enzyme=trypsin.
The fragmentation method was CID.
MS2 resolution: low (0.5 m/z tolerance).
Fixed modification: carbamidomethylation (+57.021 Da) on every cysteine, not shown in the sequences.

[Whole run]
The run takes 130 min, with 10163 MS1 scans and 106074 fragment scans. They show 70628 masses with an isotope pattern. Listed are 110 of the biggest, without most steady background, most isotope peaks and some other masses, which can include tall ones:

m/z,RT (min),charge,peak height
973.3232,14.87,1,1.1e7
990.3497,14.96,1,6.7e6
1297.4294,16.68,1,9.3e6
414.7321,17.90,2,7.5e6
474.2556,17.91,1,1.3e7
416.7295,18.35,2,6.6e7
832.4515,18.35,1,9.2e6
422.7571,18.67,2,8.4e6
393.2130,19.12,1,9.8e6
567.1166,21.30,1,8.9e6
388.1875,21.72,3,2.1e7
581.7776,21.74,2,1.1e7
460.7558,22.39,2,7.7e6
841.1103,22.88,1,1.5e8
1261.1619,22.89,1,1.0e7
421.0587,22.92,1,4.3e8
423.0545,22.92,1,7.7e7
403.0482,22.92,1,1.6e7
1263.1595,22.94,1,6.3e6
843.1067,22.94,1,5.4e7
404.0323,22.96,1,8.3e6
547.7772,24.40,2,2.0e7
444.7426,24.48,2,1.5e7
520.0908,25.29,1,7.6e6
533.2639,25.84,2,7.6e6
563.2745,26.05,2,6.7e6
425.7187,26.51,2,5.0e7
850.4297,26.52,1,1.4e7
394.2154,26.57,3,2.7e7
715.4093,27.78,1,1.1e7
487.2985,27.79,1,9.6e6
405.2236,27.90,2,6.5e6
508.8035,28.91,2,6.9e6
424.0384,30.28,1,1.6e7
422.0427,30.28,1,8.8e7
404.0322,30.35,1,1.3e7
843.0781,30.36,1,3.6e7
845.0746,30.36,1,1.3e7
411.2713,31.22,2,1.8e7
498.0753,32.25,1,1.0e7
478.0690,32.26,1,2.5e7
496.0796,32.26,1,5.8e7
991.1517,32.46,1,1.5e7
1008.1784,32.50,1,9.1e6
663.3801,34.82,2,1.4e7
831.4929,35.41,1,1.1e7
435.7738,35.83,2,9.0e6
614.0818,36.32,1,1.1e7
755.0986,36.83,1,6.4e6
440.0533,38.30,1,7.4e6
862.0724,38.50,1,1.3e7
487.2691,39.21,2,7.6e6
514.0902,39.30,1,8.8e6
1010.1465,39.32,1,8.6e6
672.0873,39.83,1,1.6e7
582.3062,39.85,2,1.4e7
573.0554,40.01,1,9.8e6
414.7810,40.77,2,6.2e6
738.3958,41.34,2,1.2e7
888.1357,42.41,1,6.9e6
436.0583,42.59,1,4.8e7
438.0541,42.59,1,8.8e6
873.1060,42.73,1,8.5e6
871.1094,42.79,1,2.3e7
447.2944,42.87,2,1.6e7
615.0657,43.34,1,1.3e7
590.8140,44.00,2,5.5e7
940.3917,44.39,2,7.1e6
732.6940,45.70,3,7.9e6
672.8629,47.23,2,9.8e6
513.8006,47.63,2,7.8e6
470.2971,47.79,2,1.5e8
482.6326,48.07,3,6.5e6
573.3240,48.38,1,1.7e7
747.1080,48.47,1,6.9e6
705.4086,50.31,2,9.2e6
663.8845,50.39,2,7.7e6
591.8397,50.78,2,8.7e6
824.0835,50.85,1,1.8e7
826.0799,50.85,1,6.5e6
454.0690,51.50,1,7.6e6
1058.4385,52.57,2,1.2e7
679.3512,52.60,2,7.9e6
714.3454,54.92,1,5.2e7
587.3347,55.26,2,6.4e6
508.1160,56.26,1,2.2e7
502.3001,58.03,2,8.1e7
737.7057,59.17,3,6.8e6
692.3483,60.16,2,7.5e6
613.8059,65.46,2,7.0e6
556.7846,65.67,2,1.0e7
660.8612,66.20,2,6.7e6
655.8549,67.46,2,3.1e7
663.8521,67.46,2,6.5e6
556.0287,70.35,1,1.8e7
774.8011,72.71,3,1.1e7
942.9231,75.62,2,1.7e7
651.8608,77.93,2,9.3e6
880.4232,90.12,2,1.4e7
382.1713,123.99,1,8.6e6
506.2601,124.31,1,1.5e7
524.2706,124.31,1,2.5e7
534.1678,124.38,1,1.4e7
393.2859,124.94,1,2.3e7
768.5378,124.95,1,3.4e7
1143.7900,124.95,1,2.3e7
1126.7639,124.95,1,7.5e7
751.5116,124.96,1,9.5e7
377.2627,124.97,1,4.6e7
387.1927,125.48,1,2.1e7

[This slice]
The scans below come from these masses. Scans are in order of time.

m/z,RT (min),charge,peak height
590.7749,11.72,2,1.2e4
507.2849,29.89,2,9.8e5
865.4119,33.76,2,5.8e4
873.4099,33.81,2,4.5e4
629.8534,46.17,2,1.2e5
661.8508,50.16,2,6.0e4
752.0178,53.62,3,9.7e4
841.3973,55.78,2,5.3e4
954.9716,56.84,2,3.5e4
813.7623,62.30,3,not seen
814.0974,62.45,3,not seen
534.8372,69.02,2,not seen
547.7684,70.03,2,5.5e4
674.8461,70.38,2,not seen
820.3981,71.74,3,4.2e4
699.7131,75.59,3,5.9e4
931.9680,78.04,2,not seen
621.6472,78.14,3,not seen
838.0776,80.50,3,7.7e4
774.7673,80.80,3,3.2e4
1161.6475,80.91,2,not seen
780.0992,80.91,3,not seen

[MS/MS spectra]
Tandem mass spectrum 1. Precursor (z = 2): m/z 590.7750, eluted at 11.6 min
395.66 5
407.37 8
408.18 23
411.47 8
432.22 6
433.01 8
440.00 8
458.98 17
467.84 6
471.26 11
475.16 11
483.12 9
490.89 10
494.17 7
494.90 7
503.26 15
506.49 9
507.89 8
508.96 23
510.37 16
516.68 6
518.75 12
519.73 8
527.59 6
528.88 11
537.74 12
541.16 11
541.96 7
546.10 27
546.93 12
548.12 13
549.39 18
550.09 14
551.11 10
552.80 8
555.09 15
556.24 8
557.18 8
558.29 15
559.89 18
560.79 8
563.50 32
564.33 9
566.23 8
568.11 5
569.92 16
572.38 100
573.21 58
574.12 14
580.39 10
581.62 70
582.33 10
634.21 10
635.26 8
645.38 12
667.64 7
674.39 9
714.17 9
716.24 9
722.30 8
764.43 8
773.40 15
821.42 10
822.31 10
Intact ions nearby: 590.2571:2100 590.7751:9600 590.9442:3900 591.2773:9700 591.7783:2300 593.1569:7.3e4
Sequences that fit:
* GSAQDSNISSSK [90%]
What each peak is: 408.18: y4, 458.98: b5, 546.10: b6, 546.93: b6+i, 581.62: parent-H2O^2, 722.30: y7, 773.40: b8

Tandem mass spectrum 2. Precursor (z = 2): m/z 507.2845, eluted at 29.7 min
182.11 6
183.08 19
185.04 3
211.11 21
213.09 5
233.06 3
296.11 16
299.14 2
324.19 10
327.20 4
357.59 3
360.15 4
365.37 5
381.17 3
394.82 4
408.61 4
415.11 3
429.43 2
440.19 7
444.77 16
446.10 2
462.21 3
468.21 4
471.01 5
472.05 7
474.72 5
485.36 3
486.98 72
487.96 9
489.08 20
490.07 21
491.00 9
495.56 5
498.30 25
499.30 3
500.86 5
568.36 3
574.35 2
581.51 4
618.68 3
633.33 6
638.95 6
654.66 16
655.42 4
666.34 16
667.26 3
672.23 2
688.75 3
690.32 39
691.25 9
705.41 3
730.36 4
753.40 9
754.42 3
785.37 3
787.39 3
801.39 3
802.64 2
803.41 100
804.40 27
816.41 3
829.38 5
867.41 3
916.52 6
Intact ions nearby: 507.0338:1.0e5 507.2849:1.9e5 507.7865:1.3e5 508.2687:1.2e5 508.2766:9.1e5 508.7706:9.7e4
Sequences that fit:
* PILGSADNVK [99%]
What each peak is: 183.08: a2, 211.11: b2, 296.11: a3, 324.19: b3, 360.15: y3, 381.17: b4, 468.21: b5, 498.30: parent-H2O^2, 633.33: y6, 672.23: y7-H2O, 690.32: y7, 691.25: y7+i, 785.37: y8-H2O, 803.41: y8, 804.40: y8+i, 867.41: b9, 916.52: y9

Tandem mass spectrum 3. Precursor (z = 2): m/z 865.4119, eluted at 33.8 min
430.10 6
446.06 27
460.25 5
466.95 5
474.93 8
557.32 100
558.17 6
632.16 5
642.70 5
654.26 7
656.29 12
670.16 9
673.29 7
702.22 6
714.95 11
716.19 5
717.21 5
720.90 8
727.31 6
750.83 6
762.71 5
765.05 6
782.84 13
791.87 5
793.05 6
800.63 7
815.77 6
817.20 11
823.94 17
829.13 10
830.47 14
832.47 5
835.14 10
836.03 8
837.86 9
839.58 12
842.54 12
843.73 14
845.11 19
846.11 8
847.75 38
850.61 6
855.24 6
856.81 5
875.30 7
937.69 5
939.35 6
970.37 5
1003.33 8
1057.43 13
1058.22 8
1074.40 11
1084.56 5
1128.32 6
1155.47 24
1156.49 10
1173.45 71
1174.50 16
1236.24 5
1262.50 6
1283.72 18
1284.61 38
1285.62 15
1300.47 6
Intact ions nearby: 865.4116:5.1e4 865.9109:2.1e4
Sequences that fit:
* VMGAAGDASDGAAVPANAGK [99%]
What each peak is: 430.10: b5, 460.25: y5, 557.32: y6, 558.17: y6+i, 656.29: y7, 673.29: b8, 727.31: y8, 875.30: b10, 970.37: y11, 1003.33: b12, 1057.43: y12, 1074.40: b13, 1155.47: b14-H2O, 1156.49: b14-H2O+i, 1173.45: b14, 1174.50: b14+i, 1300.47: y15

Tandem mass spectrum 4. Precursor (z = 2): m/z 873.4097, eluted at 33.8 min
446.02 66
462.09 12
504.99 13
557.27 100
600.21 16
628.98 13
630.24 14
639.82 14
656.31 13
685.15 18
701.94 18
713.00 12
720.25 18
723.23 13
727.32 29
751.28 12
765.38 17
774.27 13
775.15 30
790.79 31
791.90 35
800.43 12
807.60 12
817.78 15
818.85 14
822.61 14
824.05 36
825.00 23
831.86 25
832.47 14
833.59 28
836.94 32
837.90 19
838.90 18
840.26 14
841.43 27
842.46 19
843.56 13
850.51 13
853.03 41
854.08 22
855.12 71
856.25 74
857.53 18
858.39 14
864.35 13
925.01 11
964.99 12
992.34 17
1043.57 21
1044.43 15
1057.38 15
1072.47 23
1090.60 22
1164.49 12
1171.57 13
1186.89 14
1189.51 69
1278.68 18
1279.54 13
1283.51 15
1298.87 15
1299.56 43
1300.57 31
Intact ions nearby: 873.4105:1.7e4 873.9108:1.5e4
Against scan 3, this peptide measures about 16.00 Da heavier. Recurring here: that scan's y6, y7, y8, y12 and y15. Moved by the same mass: that scan's b5 to 446.02, b14 to 1189.51.
Sequences that fit:
* VM[Oxidation]GAAGDASDGAAVPANAGK [90%]
What each peak is: 446.02: b5, 557.27: y6, 600.21: b7-H2O, 656.31: y7, 727.32: y8, 824.05: y19^2, 864.35: parent-H2O^2, 1057.38: y12, 1072.47: b13-H2O, 1189.51: b14, 1283.51: y15-NH3, 1300.57: y15

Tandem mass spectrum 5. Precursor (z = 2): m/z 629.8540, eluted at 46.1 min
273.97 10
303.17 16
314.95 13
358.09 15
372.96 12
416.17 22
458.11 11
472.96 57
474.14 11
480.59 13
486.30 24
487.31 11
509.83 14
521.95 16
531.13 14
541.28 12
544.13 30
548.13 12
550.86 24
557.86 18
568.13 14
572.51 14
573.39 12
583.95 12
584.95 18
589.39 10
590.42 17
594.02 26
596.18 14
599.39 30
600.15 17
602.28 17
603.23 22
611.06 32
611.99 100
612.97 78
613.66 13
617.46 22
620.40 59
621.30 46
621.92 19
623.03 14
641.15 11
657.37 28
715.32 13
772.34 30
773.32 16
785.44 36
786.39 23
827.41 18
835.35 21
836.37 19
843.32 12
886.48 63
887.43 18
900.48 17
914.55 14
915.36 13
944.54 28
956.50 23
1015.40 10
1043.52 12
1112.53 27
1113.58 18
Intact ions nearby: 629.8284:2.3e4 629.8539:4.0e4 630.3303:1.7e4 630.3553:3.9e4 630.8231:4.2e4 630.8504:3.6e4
Sequences that fit:
* SADVTQLQIGVK [99%]
What each peak is: 273.97: b3, 303.17: y3, 416.17: y4, 474.14: b5, 544.13: y5, 550.86: y10^2, 602.28: b6, 620.40: parent-H2O^2, 657.37: y6, 715.32: b7, 785.44: y7, 786.39: y7+i, 843.32: b8, 886.48: y8, 887.43: y8+i, 956.50: b9, 1112.53: b11, 1113.58: b11+i

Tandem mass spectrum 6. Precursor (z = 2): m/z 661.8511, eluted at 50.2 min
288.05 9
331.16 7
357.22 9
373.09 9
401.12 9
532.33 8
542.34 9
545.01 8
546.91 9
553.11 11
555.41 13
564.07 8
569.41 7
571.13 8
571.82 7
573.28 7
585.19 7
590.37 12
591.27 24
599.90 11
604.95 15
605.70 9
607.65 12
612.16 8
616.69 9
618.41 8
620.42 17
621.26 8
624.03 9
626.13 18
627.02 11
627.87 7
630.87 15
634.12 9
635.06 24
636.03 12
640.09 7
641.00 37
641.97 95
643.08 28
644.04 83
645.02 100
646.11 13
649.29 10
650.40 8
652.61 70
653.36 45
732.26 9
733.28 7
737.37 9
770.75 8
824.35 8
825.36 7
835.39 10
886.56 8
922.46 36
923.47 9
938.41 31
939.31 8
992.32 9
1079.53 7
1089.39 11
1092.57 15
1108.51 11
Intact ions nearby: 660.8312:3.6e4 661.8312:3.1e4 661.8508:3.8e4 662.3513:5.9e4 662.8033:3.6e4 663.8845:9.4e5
Sequences that fit:
* LTGINSFQDISK [99%]
What each peak is: 357.22: a4, 569.41: b6-NH3, 573.28: y5-NH3, 590.37: y5, 652.61: parent-H2O^2, 737.37: y6, 824.35: y7, 938.41: y8, 939.31: y8+i, 1089.39: b10, 1108.51: y10

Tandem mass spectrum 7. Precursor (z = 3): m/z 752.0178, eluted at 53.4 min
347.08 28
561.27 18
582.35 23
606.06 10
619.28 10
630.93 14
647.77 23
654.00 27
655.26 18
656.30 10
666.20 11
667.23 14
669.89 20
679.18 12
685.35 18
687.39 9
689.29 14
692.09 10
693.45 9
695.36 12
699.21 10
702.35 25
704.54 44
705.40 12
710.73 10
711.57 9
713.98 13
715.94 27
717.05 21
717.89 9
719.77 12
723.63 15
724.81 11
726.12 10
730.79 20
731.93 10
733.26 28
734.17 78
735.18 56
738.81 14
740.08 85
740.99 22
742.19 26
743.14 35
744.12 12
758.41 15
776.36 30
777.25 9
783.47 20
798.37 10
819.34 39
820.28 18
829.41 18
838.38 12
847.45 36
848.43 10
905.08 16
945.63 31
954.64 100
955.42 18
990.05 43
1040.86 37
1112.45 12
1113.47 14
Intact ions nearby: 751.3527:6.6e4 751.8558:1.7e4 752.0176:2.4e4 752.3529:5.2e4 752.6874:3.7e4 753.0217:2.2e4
Sequences that fit:
* ADRDESSPYAAMLASQDVATR [99%]
What each peak is: 347.08: y3, 561.27: y5, 647.77: b12^2, 689.29: y6, 699.21: y13^2, 704.54: b13^2, 740.08: b14^2, 776.36: y7, 777.25: y7+i, 783.47: b15^2, 829.41: y8-H2O, 847.45: y8, 848.43: y8+i, 905.08: b17^2, 945.63: b18-H2O^2, 954.64: b18^2, 990.05: b19^2, 1040.86: b20^2

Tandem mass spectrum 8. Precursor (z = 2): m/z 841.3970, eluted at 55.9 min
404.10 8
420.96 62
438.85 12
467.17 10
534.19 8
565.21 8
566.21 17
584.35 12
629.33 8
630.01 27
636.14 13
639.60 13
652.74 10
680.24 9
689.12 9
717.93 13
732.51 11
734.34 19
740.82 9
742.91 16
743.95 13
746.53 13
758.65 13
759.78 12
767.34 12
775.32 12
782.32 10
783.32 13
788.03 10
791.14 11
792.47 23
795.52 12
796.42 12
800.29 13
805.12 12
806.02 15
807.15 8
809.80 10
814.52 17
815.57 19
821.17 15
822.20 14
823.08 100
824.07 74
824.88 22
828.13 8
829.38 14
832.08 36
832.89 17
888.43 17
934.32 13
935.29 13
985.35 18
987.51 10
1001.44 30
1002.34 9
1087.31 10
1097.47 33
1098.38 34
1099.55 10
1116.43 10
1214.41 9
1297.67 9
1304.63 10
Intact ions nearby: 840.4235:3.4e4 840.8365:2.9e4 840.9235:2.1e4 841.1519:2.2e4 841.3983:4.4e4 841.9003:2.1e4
Sequences that fit:
* FSSDEEVIQLANDSK [90%]
What each peak is: 534.19: y5, 566.21: b5, 629.33: y6-H2O, 775.32: y7, 832.08: parent-H2O^2, 888.43: y8, 987.51: y9, 1116.43: y10

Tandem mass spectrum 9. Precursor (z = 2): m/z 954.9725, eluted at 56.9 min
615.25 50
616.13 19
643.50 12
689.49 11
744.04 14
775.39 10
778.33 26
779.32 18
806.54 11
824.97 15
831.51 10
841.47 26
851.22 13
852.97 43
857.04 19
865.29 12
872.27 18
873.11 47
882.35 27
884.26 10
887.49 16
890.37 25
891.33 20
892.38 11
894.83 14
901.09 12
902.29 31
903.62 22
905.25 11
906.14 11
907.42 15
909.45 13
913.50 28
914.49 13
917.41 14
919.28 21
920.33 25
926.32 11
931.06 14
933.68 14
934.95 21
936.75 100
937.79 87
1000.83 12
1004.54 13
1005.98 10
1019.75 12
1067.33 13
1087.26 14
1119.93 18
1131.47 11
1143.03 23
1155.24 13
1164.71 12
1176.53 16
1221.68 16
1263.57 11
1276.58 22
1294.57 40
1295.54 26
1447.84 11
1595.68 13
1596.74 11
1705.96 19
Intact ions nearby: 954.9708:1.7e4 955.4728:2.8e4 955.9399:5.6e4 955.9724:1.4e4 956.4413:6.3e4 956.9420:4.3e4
Sequences that fit:
* VESGLCSGDILYPQSVGK [90%]
What each peak is: 615.25: y6, 616.13: y6+i, 778.33: y7, 905.25: b9, 1004.54: y9, 1131.47: b11, 1176.53: y11, 1263.57: y12, 1276.58: b12-H2O, 1294.57: b12, 1295.54: b12+i

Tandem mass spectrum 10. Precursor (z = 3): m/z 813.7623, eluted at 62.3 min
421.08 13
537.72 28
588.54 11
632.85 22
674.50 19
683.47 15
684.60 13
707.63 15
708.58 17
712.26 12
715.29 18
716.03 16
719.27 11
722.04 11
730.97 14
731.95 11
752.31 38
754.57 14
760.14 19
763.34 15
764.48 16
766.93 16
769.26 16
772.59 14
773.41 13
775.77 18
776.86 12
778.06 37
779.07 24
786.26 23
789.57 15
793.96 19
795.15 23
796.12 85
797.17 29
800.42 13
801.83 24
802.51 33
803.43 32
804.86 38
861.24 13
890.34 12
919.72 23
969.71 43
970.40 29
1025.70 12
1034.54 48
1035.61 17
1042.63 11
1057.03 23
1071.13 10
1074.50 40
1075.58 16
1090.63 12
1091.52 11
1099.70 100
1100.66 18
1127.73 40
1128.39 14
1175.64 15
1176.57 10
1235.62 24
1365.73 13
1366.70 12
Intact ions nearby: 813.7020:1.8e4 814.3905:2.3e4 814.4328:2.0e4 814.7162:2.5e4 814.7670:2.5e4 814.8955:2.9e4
Sequences that fit:
* LQNFVIGEHILTPSSETESPIK [99%]
What each peak is: 588.54: y11^2, 632.85: b11^2, 674.50: y6 or b12-H2O^2, 683.47: b12^2, 715.29: b6, 772.59: b7, 775.77: b14^2, 890.34: y8, 919.72: y17^2, 1074.50: y10, 1075.58: y10+i, 1090.63: b20^2 or y20-H2O^2, 1099.70: y20^2, 1175.64: y11, 1176.57: y11+i, 1365.73: b12, 1366.70: b12+i

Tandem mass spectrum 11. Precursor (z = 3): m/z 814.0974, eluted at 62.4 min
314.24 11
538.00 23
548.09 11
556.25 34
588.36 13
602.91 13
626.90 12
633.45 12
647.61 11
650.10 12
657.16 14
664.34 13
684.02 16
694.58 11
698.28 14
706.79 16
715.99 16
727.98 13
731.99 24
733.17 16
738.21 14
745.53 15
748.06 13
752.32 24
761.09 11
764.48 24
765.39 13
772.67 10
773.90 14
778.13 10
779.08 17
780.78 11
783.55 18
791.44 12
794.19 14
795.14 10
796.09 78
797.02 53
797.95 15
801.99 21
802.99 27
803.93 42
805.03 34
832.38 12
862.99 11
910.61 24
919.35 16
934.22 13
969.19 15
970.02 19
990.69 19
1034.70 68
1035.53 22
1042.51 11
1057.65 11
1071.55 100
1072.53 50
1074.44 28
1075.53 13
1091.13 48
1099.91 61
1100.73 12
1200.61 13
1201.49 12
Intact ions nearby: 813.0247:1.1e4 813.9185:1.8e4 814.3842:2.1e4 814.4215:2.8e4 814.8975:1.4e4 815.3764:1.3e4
Sequences that fit:
* LQNFVIGEHILTPSSETESPIK isolated at M+1 [95%]
What each peak is: 538.00: y10^2, 588.36: y11^2, 731.99: b13^2, 862.99: y16^2, 919.35: y17^2, 934.22: b17^2, 969.19: y18^2, 1042.51: y19^2 or b19^2, 1074.44: y10, 1075.53: y10+i, 1099.91: y20^2

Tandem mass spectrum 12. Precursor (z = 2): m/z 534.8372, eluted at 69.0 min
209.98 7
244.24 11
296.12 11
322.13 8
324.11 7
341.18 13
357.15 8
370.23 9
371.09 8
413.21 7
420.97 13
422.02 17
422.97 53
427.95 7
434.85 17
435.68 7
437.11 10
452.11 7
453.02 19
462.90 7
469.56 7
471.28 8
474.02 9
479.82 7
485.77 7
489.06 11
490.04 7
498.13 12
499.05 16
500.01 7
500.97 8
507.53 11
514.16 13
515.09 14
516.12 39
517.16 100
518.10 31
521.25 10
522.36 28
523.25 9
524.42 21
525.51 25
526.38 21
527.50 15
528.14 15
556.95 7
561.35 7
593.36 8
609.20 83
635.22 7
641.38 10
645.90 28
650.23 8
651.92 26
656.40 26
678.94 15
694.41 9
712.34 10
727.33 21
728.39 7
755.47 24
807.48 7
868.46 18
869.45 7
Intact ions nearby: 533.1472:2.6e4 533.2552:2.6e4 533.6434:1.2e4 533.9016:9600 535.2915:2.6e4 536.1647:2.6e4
Sequences that fit:
* LSIVDLALPK [99%]
What each peak is: 244.24: y2, 296.12: b3-H2O, 357.15: y3, 413.21: b4, 434.85: y8^2, 528.14: b5, 641.38: b6, 656.40: y6, 694.41: b7-H2O, 712.34: b7, 755.47: y7, 807.48: b8-H2O, 868.46: y8, 869.45: y8+i

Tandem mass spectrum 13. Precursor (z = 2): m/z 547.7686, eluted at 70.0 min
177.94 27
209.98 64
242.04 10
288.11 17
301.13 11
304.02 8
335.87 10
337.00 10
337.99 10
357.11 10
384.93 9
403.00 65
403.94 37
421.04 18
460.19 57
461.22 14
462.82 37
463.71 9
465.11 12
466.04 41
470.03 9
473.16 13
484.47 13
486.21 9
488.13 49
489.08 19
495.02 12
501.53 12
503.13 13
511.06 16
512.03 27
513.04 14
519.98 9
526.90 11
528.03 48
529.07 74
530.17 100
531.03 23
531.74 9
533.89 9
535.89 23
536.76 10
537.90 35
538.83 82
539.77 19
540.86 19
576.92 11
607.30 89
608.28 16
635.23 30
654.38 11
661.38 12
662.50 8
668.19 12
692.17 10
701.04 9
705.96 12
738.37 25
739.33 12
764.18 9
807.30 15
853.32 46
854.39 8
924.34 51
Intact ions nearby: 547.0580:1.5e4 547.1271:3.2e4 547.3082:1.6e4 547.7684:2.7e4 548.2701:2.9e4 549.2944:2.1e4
Sequences that fit:
* GLADMFGDLR [99%]
What each peak is: 242.04: b3, 288.11: y2, 357.11: b4, 460.19: y4, 461.22: y4+i, 462.82: y8^2, 488.13: b5, 489.08: b5+i, 538.83: parent-H2O^2, 607.30: y5, 608.28: y5+i, 635.23: b6, 692.17: b7, 738.37: y6, 739.33: y6+i, 807.30: b8, 853.32: y7, 854.39: y7+i, 924.34: y8

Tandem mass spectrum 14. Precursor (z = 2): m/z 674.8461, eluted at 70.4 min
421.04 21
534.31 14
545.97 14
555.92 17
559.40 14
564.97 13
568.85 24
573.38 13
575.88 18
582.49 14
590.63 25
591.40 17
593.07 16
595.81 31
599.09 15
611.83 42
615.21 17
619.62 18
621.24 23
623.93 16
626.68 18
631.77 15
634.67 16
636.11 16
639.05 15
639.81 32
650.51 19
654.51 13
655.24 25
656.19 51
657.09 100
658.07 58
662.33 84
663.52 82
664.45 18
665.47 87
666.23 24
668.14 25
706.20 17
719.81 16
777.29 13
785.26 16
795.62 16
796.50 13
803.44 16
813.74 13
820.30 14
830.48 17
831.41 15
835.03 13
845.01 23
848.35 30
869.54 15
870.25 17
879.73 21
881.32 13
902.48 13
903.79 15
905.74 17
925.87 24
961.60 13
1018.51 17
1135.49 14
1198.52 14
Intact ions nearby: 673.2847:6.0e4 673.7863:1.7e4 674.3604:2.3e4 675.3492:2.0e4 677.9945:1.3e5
Sequences that fit:
* DSGAGLAADFLVGR [90%]
What each peak is: 573.38: y5-H2O, 665.47: parent-H2O^2, 706.20: y6, 777.29: y7, 830.48: y8-H2O, 848.35: y8, 961.60: y9, 1018.51: b11 or y10

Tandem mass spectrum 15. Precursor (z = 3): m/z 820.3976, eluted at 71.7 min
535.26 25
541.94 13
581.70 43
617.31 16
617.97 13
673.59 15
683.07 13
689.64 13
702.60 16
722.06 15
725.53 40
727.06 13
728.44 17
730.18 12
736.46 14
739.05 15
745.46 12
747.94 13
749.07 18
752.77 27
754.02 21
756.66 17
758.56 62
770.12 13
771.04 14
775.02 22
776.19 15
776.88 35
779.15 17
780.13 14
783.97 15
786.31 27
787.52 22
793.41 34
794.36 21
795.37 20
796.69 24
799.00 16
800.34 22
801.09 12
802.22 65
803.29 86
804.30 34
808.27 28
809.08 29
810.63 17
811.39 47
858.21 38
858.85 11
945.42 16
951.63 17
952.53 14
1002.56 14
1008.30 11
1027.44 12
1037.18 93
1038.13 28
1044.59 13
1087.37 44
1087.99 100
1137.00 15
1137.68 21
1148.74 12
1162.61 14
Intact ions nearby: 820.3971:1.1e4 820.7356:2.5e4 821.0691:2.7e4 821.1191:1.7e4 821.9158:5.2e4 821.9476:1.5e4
Sequences that fit:
* GEVTGNWYGYVAPDDVPELLHK [99%]
What each peak is: 617.31: y11^2, 725.53: y19^3, 736.46: y6, 758.56: y20^3, 776.88: y14^2, 858.21: y15^2, 951.63: y16^2, 1037.18: y18^2, 1087.99: y19^2, 1137.00: y20^2, 1162.61: y10

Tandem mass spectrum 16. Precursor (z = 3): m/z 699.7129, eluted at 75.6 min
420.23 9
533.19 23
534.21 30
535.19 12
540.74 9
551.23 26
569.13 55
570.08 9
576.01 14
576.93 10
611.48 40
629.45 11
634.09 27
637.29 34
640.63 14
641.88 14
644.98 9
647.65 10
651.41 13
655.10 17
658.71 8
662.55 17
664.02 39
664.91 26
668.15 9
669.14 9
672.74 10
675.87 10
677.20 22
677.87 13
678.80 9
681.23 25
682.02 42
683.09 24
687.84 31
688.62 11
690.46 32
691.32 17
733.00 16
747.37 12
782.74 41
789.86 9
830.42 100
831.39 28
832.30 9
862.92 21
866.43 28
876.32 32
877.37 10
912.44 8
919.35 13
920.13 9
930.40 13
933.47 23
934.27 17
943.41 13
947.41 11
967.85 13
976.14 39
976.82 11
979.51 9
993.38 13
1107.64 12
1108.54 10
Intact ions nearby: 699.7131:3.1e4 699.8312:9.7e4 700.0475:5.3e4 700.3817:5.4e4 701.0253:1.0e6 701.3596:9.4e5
Sequences that fit:
* KVPEIEIIDIAENVCNLK [99%]
What each peak is: 534.21: y4, 535.19: y4+i, 576.01: b10^2, 611.48: b11^2, 644.98: y11^2, 675.87: b12^2, 733.00: b13^2, 747.37: y6, 782.74: b14^2, 876.32: y7, 877.37: y7+i, 947.41: y8, 976.14: b17^2

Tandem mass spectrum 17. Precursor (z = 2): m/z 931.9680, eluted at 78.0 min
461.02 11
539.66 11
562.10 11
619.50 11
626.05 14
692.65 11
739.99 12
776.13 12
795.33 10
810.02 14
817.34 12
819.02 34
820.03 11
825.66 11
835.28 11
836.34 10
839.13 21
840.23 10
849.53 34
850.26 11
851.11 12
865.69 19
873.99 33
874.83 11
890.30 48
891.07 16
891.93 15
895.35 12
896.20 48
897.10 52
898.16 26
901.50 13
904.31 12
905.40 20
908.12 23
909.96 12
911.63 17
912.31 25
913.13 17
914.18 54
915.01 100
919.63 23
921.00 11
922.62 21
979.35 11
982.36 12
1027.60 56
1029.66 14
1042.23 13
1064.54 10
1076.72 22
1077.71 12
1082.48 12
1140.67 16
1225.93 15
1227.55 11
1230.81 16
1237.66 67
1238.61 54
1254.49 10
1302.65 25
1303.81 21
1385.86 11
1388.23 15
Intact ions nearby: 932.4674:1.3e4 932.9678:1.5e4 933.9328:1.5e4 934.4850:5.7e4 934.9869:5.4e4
Sequences that fit:
* EYADFPLPIALAENSGR [90%]
What each peak is: 562.10: y5 or y11-H2O^2, 619.50: y12^2, 817.34: y8, 1027.60: y10, 1140.67: y11, 1230.81: b11, 1237.66: y12, 1238.61: y12+i

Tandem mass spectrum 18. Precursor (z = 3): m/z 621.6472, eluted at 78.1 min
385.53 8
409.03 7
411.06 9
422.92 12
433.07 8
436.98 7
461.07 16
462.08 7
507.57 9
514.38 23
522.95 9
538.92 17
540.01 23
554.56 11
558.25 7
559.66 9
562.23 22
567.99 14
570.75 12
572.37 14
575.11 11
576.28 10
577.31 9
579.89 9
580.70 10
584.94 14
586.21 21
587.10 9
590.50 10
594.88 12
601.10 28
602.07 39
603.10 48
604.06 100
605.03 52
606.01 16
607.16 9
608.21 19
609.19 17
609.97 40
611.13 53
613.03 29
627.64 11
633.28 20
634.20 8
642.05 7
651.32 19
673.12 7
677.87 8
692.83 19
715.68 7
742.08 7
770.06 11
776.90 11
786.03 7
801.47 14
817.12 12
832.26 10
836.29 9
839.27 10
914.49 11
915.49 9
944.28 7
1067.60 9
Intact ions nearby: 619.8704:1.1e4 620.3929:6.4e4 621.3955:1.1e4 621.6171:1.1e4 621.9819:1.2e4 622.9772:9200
Sequences that fit:
* EYADFPLPIALAENSGR [99%]
What each peak is: 409.03: y8^2, 433.07: y4, 461.07: b4-H2O, 514.38: y10^2, 562.23: y5, 570.75: y11^2, 608.21: b5-H2O, 633.28: y6, 634.20: y6+i, 651.32: b12^2, 692.83: y13^2, 786.03: y15^2, 836.29: b7

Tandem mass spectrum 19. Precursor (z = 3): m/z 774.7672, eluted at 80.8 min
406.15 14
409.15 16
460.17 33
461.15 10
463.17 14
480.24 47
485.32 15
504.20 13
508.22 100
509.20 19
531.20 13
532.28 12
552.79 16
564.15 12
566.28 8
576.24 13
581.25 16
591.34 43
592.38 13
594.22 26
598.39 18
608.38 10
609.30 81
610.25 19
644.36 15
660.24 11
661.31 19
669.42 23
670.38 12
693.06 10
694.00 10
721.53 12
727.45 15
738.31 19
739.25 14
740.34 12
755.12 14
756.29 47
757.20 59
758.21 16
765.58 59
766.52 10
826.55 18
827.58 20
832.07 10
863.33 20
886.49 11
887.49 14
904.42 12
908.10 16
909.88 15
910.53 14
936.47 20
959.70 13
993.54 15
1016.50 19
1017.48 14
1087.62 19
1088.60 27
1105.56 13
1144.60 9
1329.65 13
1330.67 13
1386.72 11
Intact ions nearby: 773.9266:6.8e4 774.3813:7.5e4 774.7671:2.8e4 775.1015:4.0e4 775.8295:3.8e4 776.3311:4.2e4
Sequences that fit:
* SFVAVGVDPAVMGVGPAVAIPAAVK [90%]
What each peak is: 485.32: y5, 504.20: b5, 598.39: y6, 660.24: b7, 669.42: y7, 670.38: y7+i, 694.00: b15^2, 827.58: b18^2, 832.07: y18^2, 863.33: b19^2, 909.88: y20^2, 936.47: y10, 959.70: y21^2, 993.54: y11, 1088.60: b24^2, 1329.65: b14, 1330.67: b14+i, 1386.72: b15

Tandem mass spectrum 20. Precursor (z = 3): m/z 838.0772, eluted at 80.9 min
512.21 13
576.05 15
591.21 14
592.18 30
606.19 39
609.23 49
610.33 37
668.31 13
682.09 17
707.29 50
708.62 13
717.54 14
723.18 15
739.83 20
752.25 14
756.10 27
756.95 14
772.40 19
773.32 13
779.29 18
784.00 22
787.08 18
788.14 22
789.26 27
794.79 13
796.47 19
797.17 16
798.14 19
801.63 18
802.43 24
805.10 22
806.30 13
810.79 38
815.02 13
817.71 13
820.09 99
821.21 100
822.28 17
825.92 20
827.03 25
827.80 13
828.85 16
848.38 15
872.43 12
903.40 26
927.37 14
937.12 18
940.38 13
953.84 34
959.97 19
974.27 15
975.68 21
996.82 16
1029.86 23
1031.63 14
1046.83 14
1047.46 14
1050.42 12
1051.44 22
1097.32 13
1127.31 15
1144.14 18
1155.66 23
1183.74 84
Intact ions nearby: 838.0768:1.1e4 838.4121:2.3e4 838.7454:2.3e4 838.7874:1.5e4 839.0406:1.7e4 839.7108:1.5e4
Sequences that fit:
* IRDEEGYPAFALVNMVTGECIK [95%]
What each peak is: 606.19: y5, 707.29: y6, 903.40: b16^2, 953.84: b17^2, 1051.44: y9, 1183.74: b21^2

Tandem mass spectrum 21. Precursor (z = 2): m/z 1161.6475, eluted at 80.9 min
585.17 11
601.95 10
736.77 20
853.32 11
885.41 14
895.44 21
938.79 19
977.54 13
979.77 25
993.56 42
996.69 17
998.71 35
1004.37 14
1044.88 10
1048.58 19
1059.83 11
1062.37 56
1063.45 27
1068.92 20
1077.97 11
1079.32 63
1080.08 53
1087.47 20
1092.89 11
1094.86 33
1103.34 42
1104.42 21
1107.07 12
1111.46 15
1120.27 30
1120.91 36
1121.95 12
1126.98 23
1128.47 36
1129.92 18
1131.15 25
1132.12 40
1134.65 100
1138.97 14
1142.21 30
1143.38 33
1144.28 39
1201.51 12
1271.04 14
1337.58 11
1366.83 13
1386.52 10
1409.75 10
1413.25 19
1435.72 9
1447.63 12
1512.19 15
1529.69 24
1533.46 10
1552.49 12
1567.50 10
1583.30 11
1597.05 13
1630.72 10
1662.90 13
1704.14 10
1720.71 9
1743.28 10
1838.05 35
Sequences that fit:
* SFVAVGVDPAVMGVGPAVAIPAAVK [65%]
What each peak is: 993.56: y11, 1044.88: y23^2, 1092.89: y12, 1386.52: b15, 1662.90: y18, 1838.05: b20

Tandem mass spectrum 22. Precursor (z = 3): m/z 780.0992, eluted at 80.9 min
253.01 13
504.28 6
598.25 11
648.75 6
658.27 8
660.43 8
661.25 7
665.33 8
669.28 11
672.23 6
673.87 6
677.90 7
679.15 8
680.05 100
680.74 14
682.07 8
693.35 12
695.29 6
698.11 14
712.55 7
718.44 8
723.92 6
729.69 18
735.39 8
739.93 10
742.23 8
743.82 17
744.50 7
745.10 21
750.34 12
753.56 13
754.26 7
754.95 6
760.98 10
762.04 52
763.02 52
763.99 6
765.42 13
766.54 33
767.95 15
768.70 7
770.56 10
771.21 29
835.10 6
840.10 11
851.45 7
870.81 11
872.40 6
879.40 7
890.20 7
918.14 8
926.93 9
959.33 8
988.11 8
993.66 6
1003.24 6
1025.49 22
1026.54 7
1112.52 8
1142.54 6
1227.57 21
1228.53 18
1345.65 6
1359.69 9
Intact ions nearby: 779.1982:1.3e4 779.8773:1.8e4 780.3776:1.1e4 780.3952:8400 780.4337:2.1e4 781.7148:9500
Against scan 19, the neutral mass is about 16.00 Da heavier. Recurring here: scan 19's b5, b7, y6, y7 and y11. Moved by the same mass, divided by the ion's charge: scan 19's b14 to 1345.65, y18^2 to 840.10, y20^2 to 918.14.
Sequences that fit:
* SFVAVGVDPAVM[Oxidation]GVGPAVAIPAAVK [90%]
What each peak is: 504.28: b5, 598.25: y6, 648.75: y14^2, 660.43: b7, 669.28: y7, 750.34: b16^2, 840.10: y18^2, 870.81: b19^2, 872.40: b9, 918.14: y20^2, 993.66: y11, 1345.65: b14

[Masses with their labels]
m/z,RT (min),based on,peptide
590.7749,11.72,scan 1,GSAQDSNISSSK
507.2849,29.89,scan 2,PILGSADNVK
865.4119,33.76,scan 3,VMGAAGDASDGAAVPANAGK
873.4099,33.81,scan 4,VM[Oxidation]GAAGDASDGAAVPANAGK
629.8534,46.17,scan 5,SADVTQLQIGVK
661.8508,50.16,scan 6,LTGINSFQDISK
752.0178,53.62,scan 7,ADRDESSPYAAMLASQDVATR
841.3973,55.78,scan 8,FSSDEEVIQLANDSK
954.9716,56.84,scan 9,VESGLCSGDILYPQSVGK
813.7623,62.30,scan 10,LQNFVIGEHILTPSSETESPIK
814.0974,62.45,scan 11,LQNFVIGEHILTPSSETESPIK isolated at M+1
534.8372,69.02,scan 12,LSIVDLALPK
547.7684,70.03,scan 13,GLADMFGDLR
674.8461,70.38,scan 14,DSGAGLAADFLVGR
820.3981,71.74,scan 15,GEVTGNWYGYVAPDDVPELLHK
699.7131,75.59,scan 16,KVPEIEIIDIAENVCNLK
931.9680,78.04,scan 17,EYADFPLPIALAENSGR
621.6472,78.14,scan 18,EYADFPLPIALAENSGR
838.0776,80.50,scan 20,IRDEEGYPAFALVNMVTGECIK
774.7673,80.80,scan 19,SFVAVGVDPAVMGVGPAVAIPAAVK
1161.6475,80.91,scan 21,SFVAVGVDPAVMGVGPAVAIPAAVK (uncertain)
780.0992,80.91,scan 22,SFVAVGVDPAVM[Oxidation]GVGPAVAIPAAVK